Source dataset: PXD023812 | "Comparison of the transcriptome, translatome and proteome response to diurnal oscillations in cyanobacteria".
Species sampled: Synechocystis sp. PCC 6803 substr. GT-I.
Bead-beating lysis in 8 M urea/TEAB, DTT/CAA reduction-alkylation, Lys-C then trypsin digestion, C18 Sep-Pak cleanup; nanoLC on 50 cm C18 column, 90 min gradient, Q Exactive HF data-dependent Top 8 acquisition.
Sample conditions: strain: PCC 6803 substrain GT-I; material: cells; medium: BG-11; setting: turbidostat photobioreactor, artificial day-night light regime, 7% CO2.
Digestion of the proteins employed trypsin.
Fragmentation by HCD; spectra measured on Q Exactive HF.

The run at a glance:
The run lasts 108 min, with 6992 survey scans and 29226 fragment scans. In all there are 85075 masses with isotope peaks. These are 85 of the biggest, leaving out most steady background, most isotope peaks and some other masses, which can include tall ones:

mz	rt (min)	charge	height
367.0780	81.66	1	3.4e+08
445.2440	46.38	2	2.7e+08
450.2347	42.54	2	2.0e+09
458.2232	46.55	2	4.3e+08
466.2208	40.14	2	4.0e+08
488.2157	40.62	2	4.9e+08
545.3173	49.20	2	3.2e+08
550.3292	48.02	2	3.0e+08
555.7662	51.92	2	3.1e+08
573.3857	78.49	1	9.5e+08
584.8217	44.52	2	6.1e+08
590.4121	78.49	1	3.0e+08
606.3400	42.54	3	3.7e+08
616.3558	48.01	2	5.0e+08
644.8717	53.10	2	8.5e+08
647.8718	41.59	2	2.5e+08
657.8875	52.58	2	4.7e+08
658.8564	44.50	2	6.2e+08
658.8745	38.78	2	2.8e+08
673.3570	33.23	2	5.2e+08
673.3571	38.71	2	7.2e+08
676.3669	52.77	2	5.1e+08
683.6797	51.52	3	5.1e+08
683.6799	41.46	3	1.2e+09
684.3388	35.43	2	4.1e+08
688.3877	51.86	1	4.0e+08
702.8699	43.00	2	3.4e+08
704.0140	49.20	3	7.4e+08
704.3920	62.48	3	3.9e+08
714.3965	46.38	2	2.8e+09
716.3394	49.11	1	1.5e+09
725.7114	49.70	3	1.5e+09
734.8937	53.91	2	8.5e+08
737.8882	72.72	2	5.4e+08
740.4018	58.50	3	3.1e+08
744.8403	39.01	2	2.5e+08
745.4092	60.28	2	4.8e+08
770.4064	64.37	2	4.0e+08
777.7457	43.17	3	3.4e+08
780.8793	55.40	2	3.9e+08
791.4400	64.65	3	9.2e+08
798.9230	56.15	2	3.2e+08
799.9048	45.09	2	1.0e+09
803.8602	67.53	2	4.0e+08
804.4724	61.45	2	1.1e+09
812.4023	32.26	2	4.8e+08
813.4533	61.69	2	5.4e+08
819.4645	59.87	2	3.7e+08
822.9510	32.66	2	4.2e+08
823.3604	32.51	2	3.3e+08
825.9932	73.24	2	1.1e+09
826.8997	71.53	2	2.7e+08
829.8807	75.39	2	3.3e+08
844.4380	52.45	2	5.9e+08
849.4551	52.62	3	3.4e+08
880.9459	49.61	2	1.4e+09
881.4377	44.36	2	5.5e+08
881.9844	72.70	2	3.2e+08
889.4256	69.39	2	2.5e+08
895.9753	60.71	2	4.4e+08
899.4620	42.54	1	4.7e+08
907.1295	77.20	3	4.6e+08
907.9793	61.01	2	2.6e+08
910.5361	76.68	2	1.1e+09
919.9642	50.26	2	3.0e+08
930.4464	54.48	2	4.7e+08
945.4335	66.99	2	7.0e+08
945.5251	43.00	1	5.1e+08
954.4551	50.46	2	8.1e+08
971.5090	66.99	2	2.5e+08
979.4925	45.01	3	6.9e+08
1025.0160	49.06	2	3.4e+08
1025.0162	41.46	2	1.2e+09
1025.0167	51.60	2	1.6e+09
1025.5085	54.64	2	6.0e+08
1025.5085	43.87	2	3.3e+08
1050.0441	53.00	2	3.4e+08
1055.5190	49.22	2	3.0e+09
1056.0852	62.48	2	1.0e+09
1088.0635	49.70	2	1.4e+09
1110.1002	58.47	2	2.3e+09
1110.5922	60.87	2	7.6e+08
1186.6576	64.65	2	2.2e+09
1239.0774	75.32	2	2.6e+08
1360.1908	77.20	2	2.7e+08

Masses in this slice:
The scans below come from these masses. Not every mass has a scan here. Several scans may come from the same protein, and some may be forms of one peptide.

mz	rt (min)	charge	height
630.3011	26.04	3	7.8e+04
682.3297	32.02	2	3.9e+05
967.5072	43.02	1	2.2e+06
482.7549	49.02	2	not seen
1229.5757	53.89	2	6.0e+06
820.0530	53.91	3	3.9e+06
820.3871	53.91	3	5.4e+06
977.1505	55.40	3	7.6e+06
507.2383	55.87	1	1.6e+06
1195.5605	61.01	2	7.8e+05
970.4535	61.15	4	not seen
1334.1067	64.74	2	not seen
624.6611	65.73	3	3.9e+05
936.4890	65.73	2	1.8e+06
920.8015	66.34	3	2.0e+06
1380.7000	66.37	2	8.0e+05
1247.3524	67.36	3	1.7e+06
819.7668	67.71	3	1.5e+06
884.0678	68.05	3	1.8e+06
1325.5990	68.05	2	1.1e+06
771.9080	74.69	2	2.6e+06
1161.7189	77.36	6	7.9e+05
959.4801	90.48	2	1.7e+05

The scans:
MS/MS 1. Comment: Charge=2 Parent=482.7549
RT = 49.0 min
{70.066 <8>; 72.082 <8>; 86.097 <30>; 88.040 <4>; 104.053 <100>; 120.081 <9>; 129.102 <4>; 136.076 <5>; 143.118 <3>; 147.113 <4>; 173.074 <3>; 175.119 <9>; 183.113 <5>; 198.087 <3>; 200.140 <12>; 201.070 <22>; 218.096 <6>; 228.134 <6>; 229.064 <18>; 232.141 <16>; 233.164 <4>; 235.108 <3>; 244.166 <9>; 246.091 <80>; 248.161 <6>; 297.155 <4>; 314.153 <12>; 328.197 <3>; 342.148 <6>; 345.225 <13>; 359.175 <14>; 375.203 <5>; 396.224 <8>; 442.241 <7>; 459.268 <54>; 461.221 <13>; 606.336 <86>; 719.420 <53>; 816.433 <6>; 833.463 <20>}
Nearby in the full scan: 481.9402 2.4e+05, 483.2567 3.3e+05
Possible sequences: {"MNLFNLGR": "confident, 99%"}
Annotated peaks:
86.097 immonium L/I
104.053 immonium M
120.081 immonium F
175.119 y1
200.140 internal NL-CO
218.096 a2
228.134 internal NL
229.064 b2-NH3
232.141 y2
246.091 b2
328.197 y3-NH3
342.148 b3-NH3
345.225 y3
359.175 b3
375.203 internal NLF
442.241 y4-NH3
459.268 y4
606.336 y5
719.420 y6
816.433 y7-NH3
833.463 y7

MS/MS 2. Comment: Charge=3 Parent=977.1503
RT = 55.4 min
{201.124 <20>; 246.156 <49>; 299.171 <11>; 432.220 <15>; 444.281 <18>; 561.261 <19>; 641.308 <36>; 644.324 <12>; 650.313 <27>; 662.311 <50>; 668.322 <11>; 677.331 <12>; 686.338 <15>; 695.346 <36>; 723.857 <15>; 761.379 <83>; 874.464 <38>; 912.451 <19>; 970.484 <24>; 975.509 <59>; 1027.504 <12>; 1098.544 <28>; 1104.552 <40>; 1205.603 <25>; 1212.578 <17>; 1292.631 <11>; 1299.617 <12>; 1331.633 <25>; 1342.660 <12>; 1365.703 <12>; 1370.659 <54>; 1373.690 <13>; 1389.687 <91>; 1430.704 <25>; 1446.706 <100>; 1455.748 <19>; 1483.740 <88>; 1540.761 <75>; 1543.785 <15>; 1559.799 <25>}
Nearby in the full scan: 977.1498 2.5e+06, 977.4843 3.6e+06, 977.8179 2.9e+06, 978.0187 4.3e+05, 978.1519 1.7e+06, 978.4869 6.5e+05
Possible sequences: {"DLEDLRDLGANSALGPSTETIVTEADAR": "confident, 99%"}
Annotated peaks:
201.124 a2
246.156 y2
432.220 y4
561.261 y5
641.308 b12-H2O^2
650.313 b12^2
662.311 y6
686.338 y13-H2O^2
695.346 y13^2
723.857 y14^2
761.379 y7
874.464 y8
970.484 b8
975.509 y9
1027.504 b9
1098.544 b10
1104.552 y10
1205.603 y11
1212.578 b11
1292.631 y12
1299.617 b12
1342.660 b26^2
1370.659 b13
1389.687 y13
1446.706 y14
1455.748 a14
1483.740 b14
1540.761 b15
1559.799 y15

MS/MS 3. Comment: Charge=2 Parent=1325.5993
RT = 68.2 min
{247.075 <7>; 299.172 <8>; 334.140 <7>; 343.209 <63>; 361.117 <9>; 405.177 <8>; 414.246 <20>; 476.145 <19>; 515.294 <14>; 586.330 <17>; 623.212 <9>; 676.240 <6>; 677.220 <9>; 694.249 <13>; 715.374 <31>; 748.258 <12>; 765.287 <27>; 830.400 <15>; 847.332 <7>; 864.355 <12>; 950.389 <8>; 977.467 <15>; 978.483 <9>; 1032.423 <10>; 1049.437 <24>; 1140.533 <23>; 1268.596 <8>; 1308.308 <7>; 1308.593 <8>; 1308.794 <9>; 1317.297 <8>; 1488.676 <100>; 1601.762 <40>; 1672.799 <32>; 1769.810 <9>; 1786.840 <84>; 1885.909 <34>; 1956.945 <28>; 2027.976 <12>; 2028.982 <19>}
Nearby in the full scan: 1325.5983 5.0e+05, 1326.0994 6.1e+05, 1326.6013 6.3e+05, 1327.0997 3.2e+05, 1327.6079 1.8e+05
Possible sequences: {"DMNDFAAVNAIYGQYFDEATAPAR": "confident, 99%"}
Annotated peaks:
247.075 b2
299.172 internal NAI
334.140 internal DFA
343.209 y3
361.117 b3
405.177 internal DFAA
414.246 y4
476.145 b4
515.294 y5
586.330 y6
623.212 b5
676.240 b6-H2O
677.220 b6-NH3
694.249 b6
715.374 y7
748.258 b7-NH3
765.287 b7
830.400 y8
847.332 b8-NH3
864.355 b8
977.467 y9
1049.437 b10
1140.533 y10
1268.596 y11
1308.593 y12-NH3
1488.676 y13
1601.762 y14
1672.799 y15
1769.810 y16-NH3
1786.840 y16
1885.909 y17
1956.945 y18
2027.976 y19
2028.982 y19 13C

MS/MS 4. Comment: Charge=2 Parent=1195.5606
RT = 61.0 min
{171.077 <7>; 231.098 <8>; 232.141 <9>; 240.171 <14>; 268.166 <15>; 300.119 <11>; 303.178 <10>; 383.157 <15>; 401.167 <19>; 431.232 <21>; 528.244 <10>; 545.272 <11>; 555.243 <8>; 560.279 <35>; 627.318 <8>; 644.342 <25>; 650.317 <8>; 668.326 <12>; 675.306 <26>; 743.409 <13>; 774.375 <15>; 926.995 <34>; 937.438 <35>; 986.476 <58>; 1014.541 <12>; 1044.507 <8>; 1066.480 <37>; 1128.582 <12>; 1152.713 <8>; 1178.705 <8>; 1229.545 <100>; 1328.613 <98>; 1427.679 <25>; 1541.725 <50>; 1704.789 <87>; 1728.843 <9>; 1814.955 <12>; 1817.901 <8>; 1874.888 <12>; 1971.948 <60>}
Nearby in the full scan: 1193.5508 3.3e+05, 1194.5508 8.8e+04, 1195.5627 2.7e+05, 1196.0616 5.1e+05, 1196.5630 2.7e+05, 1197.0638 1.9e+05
Possible sequences: {"ETSTPGIYNVVYEYVDEQAGR": "confident, 99%"}
Annotated peaks:
231.098 b2
232.141 y2
268.166 internal PGI
300.119 b3-H2O
303.178 y3
401.167 b4-H2O
431.232 y4
545.272 internal PGIYN
555.243 b6-H2O
560.279 y5
644.342 internal PGIYNV
668.326 b7-H2O
675.306 y6
774.375 y7
937.438 y8
986.476 y17^2
1044.507 b10-H2O
1066.480 y9
1229.545 y10
1328.613 y11
1427.679 y12
1541.725 y13
1704.789 y14
1874.888 y16
1971.948 y17

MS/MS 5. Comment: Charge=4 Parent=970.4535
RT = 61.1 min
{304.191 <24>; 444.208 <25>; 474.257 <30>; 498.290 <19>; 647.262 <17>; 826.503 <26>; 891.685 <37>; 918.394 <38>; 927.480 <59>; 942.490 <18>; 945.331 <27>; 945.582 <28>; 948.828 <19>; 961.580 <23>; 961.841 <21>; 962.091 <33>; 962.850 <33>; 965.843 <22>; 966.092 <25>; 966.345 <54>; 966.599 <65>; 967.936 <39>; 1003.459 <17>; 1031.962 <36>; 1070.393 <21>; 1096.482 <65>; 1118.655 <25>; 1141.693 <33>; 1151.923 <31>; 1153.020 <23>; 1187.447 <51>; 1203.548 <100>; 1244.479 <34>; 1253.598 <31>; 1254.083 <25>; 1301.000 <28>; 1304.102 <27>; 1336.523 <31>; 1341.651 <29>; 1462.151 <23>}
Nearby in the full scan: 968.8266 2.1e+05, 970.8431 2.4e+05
Possible sequences: {"SIQDIEATVDSNTVTLEQVESNIVRC(cam)PDEEC(cam)AEK": "tentative, 60%"}
Annotated peaks:
444.208 b4
647.262 y10^2
918.394 y15^2
967.936 y16^2
1031.962 y17^2
1096.482 y18^2
1153.020 y19^2
1203.548 y20^2

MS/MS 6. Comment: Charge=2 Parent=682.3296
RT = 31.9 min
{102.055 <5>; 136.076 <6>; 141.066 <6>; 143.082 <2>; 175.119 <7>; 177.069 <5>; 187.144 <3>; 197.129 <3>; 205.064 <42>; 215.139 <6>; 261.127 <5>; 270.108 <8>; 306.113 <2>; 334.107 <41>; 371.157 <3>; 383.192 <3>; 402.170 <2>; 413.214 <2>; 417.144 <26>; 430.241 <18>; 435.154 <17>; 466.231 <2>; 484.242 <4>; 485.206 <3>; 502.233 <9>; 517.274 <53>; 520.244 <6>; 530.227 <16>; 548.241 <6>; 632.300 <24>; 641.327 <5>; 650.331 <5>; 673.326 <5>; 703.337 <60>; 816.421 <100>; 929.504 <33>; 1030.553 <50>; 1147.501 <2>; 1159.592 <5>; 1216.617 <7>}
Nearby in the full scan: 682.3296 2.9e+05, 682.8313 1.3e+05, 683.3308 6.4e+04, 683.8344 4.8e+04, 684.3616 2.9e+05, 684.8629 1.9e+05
Possible sequences: {"M(ox)GETILADSPGTR": "confident, 99%"}
Annotated peaks:
102.055 immonium E
141.066 b2-CH4SO
175.119 y1
177.069 a2
187.144 internal TI-CO
197.129 internal TI-H2O
205.064 b2
215.139 internal TI
270.108 b3-CH4SO
306.113 a3
334.107 b3
371.157 b4-CH4SO
413.214 y4-NH3
417.144 b4-H2O
430.241 y4
435.154 b4
484.242 b5-CH4SO
517.274 y5
520.244 a5
530.227 b5-H2O
548.241 b5
632.300 y6
650.331 prec-CH4SO^2
673.326 prec-H2O^2
703.337 y7
816.421 y8
929.504 y9
1030.553 y10
1159.592 y11
1216.617 y12

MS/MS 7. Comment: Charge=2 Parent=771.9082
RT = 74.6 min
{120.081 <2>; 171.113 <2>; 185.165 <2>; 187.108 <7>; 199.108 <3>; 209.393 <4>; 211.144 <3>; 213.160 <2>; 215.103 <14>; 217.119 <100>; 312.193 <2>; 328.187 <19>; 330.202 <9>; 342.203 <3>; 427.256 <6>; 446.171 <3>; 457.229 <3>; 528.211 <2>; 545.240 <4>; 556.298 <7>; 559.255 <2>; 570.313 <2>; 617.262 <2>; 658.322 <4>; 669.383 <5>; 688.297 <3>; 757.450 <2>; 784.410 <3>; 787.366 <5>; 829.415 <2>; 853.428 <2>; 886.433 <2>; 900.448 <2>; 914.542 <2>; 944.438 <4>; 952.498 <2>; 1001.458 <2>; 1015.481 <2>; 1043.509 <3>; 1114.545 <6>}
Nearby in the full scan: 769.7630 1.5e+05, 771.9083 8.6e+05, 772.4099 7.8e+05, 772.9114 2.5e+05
Possible sequences: {"DVLVEIDC(cam)VAVLPT": "confident, 99%"}
Annotated peaks:
171.113 internal VA
185.165 internal VL-CO
187.108 a2
199.108 y2-H2O
211.144 internal LP
213.160 internal VL
215.103 b2
217.119 y2
312.193 y3-H2O
328.187 b3
330.202 y3
342.203 internal LVE
427.256 b4
446.171 internal DC(cam)VA
457.229 internal VEID
556.298 b5
669.383 b6
784.410 b7
944.438 b8
1043.509 b9
1114.545 b10

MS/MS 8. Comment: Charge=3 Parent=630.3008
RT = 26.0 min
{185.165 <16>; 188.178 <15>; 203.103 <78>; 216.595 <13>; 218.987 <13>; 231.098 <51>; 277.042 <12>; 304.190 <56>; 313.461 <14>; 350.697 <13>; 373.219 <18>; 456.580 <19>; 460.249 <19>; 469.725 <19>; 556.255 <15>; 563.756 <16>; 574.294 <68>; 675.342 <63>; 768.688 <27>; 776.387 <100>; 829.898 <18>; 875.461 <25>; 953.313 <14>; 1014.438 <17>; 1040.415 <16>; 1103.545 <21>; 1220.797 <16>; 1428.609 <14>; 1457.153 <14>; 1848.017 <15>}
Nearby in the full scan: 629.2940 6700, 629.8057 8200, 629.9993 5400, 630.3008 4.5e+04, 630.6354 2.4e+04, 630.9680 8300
Possible sequences: {"TEIM(ox)AHSPMVTTNSPTR": "fairly confident, 90%", "TEIMAHSPM(ox)VTTNSPTR": "doubtful, 5%"}
Positional isomers that this scan does not fully resolve.
Annotated peaks, assuming the first:
203.103 a2
231.098 b2
373.219 y3
460.249 y4
574.294 y5
675.342 y6
776.387 y7
829.898 y15^2
875.461 y8
1014.438 b9
1103.545 y10

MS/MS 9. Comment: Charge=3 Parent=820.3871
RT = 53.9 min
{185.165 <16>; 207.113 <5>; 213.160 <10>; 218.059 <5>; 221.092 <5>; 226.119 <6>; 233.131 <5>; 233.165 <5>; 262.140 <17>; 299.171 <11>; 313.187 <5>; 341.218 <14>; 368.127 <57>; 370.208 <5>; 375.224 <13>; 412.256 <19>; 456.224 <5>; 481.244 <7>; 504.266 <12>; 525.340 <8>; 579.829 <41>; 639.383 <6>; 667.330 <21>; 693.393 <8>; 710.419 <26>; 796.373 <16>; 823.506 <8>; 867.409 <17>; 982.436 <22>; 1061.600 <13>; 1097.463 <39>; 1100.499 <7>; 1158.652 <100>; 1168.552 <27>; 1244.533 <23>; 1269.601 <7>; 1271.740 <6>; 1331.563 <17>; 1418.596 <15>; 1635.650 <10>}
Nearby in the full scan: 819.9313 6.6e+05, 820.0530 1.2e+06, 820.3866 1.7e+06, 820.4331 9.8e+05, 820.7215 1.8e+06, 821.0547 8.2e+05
Possible sequences: {"IVQALNALGC(cam)SSFDDAEYEIDK selected as M+1": "confident, 99%"}
Annotated peaks:
185.165 a2
213.160 b2
218.059 internal GC(cam)
262.140 y2
299.171 internal VQA
313.187 internal QAL
341.218 b3
370.208 internal ALNA
375.224 y3
412.256 b4
504.266 y4
525.340 b5
639.383 b6
667.330 y5
693.393 b7-NH3
710.419 b7
796.373 y6
823.506 b8
867.409 y7
982.436 y8
1097.463 y9
1244.533 y10
1331.563 y11
1418.596 y12
1635.650 y14

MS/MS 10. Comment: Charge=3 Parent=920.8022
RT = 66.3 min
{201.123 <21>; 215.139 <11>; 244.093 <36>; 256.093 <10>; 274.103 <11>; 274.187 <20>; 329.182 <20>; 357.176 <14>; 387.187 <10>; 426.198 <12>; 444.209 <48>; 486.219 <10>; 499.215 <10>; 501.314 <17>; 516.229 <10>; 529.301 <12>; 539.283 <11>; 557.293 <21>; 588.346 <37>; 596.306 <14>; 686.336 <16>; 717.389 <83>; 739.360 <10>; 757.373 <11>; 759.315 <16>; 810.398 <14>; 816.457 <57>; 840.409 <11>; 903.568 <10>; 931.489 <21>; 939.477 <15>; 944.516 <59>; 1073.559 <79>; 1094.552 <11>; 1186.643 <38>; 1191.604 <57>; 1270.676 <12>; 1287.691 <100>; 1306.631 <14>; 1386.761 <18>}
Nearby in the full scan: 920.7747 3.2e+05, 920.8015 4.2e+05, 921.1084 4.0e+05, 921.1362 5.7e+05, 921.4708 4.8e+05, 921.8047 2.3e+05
Possible sequences: {"SIQDIEATVDSNTVTLEQVESNIVR": "confident, 99%"}
Annotated peaks:
201.123 b2
215.139 internal TL
244.093 internal QD
274.187 y2
329.182 b3
357.176 internal IQD
387.187 internal ATVD
426.198 b4-H2O
444.209 b4
486.219 internal QDIE
501.314 y4
529.301 a5
539.283 b5-H2O
557.293 b5
588.346 y5
686.336 b6
717.389 y6
739.360 b7-H2O
757.373 b7
816.457 y7
840.409 b8-H2O
939.477 b9-H2O
944.516 y8
1073.559 y9
1186.643 y10
1270.676 y11-NH3
1287.691 y11
1386.761 y12

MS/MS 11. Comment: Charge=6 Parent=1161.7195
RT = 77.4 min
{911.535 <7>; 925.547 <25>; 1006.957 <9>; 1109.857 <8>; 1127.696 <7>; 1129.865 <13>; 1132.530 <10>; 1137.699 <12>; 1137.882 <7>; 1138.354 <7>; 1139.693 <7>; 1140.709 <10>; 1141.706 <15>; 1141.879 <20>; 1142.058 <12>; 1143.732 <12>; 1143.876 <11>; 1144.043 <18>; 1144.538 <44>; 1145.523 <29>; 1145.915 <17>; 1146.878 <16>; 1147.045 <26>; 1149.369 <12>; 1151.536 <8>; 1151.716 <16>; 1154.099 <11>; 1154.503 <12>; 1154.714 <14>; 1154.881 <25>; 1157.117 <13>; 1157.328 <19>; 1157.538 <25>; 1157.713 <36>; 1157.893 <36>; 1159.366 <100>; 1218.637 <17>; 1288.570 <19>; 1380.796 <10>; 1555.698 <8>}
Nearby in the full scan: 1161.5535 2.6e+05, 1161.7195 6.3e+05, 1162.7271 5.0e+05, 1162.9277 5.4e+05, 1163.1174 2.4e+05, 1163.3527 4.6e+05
Possible sequences: unidentified

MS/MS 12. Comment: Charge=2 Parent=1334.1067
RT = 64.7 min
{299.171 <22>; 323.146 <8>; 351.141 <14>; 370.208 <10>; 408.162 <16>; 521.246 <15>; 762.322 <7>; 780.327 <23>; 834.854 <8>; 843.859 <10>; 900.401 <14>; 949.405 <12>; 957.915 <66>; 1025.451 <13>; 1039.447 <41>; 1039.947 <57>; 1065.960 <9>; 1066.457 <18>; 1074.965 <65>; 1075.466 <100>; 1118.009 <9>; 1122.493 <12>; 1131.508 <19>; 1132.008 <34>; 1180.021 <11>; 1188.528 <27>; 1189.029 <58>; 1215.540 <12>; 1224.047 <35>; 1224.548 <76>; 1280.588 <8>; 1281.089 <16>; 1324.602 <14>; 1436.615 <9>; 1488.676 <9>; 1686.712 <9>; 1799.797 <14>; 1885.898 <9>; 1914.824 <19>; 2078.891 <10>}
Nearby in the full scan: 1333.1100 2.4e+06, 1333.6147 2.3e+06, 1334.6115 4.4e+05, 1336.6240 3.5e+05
Possible sequences: {"DM(ox)NDFAAVNAIYGQYFDEATAPAR selected as M+1": "tentative, 45%"}
Annotated peaks:
1324.602 prec-H2O^2
1488.676 y13
1885.898 y17

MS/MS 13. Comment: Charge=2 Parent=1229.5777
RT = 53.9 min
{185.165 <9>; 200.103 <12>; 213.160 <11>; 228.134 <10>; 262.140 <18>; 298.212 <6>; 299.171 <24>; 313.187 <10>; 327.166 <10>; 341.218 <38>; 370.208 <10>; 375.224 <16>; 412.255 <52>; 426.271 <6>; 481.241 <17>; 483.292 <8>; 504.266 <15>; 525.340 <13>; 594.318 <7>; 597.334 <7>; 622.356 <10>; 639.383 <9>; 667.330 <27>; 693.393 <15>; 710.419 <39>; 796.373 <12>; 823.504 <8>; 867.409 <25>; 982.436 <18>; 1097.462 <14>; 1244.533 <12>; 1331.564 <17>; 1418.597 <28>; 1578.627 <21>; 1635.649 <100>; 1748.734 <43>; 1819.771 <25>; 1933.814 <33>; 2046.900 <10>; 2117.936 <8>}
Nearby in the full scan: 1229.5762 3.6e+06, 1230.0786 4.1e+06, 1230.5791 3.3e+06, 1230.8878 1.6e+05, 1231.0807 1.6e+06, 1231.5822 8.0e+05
Possible sequences: {"IVQALNALGC(cam)SSFDDAEYEIDK": "confident, 99%"}
Annotated peaks:
185.165 a2
200.103 internal QA
213.160 b2
228.134 internal VQ
262.140 y2
299.171 internal VQA
313.187 internal QAL
341.218 b3
370.208 internal ALNA
375.224 y3
412.255 b4
504.266 y4
525.340 b5
622.356 b6-NH3
639.383 b6
667.330 y5
693.393 b7-NH3
710.419 b7
796.373 y6
823.504 b8
867.409 y7
982.436 y8
1097.462 y9
1244.533 y10
1331.564 y11
1418.597 y12
1578.627 y13
1635.649 y14
1748.734 y15
1819.771 y16
1933.814 y17
2046.900 y18
2117.936 y19

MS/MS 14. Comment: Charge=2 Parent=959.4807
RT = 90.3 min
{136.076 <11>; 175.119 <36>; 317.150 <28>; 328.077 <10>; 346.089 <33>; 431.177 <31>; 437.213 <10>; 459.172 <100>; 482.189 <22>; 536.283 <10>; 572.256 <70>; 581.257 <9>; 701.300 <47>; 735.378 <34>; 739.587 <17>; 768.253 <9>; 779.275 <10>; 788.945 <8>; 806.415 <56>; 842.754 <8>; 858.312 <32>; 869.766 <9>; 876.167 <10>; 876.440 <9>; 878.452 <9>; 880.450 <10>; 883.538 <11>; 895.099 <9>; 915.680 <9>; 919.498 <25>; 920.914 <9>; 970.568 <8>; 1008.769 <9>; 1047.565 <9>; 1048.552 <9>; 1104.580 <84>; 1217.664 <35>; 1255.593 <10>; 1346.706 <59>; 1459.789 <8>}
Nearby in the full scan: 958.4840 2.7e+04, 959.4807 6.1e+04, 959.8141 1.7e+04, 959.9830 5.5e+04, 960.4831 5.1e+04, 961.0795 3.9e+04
Possible sequences: {"(fo)-DSDLIELGQIAAQVFDR": "leaning, 75%", "DS(fo)DLIELGQIAAQVFDR": "doubtful, 15%"}
Positional isomers that this scan does not fully resolve.
Annotated peaks, assuming the first:
175.119 y1
328.077 b3-H2O
346.089 b3
431.177 a4
437.213 y3
459.172 b4
536.283 y4
572.256 b5
701.300 b6
735.378 y6
806.415 y7
919.498 y8
1047.565 y9
1104.580 y10
1217.664 y11
1346.706 y12
1459.789 y13

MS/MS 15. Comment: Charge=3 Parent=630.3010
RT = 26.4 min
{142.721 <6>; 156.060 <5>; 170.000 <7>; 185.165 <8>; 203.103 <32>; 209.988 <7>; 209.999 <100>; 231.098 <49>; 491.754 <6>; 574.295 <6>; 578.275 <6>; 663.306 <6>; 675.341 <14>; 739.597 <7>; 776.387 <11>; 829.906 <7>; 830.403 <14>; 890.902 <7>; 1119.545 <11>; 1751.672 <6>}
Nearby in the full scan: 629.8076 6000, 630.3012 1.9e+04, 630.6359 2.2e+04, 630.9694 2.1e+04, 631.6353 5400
The same precursor as scan 8 and at about the same time. A modification may sit on another residue here, which would move the fragments between the two sites. The peaks in common include scan 8's b2, y5, y6, y7 and y15^2.
Possible sequences: {"TEIMAHSPM(ox)VTTNSPTR": "leaning, 75%", "TEIM(ox)AHSPMVTTNSPTR": "doubtful, 10%"}
Positional isomers that this scan does not fully resolve.
Annotated peaks, assuming the first:
203.103 a2
231.098 b2
574.295 y5
675.341 y6
776.387 y7
829.906 y15^2
1119.545 y10

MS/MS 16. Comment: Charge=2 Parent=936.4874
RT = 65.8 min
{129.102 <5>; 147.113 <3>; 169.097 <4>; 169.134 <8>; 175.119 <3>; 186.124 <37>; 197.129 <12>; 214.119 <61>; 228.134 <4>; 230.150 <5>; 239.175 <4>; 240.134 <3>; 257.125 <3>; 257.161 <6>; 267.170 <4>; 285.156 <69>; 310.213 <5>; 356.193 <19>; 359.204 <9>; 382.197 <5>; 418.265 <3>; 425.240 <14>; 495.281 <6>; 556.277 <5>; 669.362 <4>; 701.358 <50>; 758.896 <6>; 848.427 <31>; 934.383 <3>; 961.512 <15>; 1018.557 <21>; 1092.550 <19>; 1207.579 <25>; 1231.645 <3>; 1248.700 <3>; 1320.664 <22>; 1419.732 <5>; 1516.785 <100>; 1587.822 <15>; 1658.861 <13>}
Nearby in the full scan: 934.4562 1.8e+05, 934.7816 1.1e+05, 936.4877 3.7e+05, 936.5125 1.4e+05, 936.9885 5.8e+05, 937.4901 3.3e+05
Possible sequences: {"NVAAPVLDMLFPSGTPSR": "confident, 99%"}
Annotated peaks:
169.097 internal AP
169.134 internal PV-CO
175.119 y1
186.124 a2
197.129 internal PV
214.119 b2
240.134 internal AAP
257.161 a3
285.156 b3
310.213 internal PVL
356.193 b4
359.204 y3
425.240 internal PVLD
556.277 internal PVLDM
669.362 internal PVLDML
701.358 y7
758.896 y14^2
848.427 y8
961.512 y9
1092.550 y10
1207.579 y11
1320.664 y12
1419.732 y13
1516.785 y14
1587.822 y15
1658.861 y16

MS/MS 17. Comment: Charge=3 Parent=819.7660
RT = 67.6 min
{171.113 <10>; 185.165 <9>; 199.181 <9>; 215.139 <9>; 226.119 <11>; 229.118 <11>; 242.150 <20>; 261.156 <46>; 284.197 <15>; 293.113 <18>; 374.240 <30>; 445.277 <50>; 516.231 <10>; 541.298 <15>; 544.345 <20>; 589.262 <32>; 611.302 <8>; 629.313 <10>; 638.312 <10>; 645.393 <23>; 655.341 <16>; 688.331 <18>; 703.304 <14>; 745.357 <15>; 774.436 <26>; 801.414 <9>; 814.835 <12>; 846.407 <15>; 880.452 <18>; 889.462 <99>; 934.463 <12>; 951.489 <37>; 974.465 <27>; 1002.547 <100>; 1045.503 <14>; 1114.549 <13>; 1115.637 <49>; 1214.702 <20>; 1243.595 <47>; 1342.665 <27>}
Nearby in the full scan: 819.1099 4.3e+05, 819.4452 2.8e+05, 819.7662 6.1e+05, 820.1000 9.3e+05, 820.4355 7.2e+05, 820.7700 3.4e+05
Possible sequences: {"GILQENPGAAYEVILDETVALNK": "confident, 99%"}
Annotated peaks:
171.113 b2
226.119 internal PGA
229.118 internal EV
242.150 internal LQ
261.156 y2
284.197 b3
293.113 internal YE
374.240 y3
445.277 y4
541.298 b5
544.345 y5
589.262 internal PGAAYE
638.312 b6-NH3
645.393 y6
655.341 b6
774.436 y7
880.452 b9
889.462 y8
934.463 b10-NH3
951.489 b10
1002.547 y9
1114.549 b11
1115.637 y10
1214.702 y11
1243.595 b12
1342.665 b13

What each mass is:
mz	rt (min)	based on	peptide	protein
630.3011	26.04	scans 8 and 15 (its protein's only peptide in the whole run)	TEIM(ox)AHSPMVTTNSPTR (site uncertain)	Sll1072 protein (P73280) (rests on one peptide)
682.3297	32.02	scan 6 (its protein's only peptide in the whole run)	M(ox)GETILADSPGTR	Slr0619 protein (Q55861) (rests on one peptide)
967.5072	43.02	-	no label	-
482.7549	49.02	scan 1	MNLFNLGR	cphA
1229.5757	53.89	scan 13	IVQALNALGC(cam)SSFDDAEYEIDK	Ssr1853 protein (P72639)
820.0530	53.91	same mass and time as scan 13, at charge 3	IVQALNALGC(cam)SSFDDAEYEIDK	Ssr1853 protein (P72639)
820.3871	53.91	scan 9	IVQALNALGC(cam)SSFDDAEYEIDK selected as M+1	Ssr1853 protein (P72639)
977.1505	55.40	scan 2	DLEDLRDLGANSALGPSTETIVTEADAR	cphA
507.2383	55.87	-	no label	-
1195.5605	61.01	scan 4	ETSTPGIYNVVYEYVDEQAGR	cphA
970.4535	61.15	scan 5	SIQDIEATVDSNTVTLEQVESNIVRC(cam)PDEEC(cam)AEK (uncertain)	aroC, if the peptide is right
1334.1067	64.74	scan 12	DM(ox)NDFAAVNAIYGQYFDEATAPAR selected as M+1 (only a guess)	slr0709, if the peptide is right
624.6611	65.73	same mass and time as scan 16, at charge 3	NVAAPVLDMLFPSGTPSR	cphA
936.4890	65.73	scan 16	NVAAPVLDMLFPSGTPSR	cphA
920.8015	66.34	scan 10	SIQDIEATVDSNTVTLEQVESNIVR	aroC
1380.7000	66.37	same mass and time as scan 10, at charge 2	SIQDIEATVDSNTVTLEQVESNIVR	aroC
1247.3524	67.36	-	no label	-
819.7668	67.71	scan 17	GILQENPGAAYEVILDETVALNK	cphA
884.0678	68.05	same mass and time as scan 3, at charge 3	DMNDFAAVNAIYGQYFDEATAPAR	slr0709
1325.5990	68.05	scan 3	DMNDFAAVNAIYGQYFDEATAPAR	slr0709
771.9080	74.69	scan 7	DVLVEIDC(cam)VAVLPT	slr0709
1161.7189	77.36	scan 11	no label	-
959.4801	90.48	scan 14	(fo)-DSDLIELGQIAAQVFDR (site uncertain)	cphA

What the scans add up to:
- Scans 1, 2, 4, 14, 16 and 17: 6 peptides of Cyanophycin synthetase (cphA, P73833). These scans cover residues 103-123, 150-177, 470-487, 732-739, 779-795 and 819-841 of its 873 residues.
- Scans 3 and 7: 2 peptides of RutC family protein slr0709 (slr0709, P52761). These scans cover residues 83-106 and 117-130 of its 130 residues. Scan 12 may belong here too.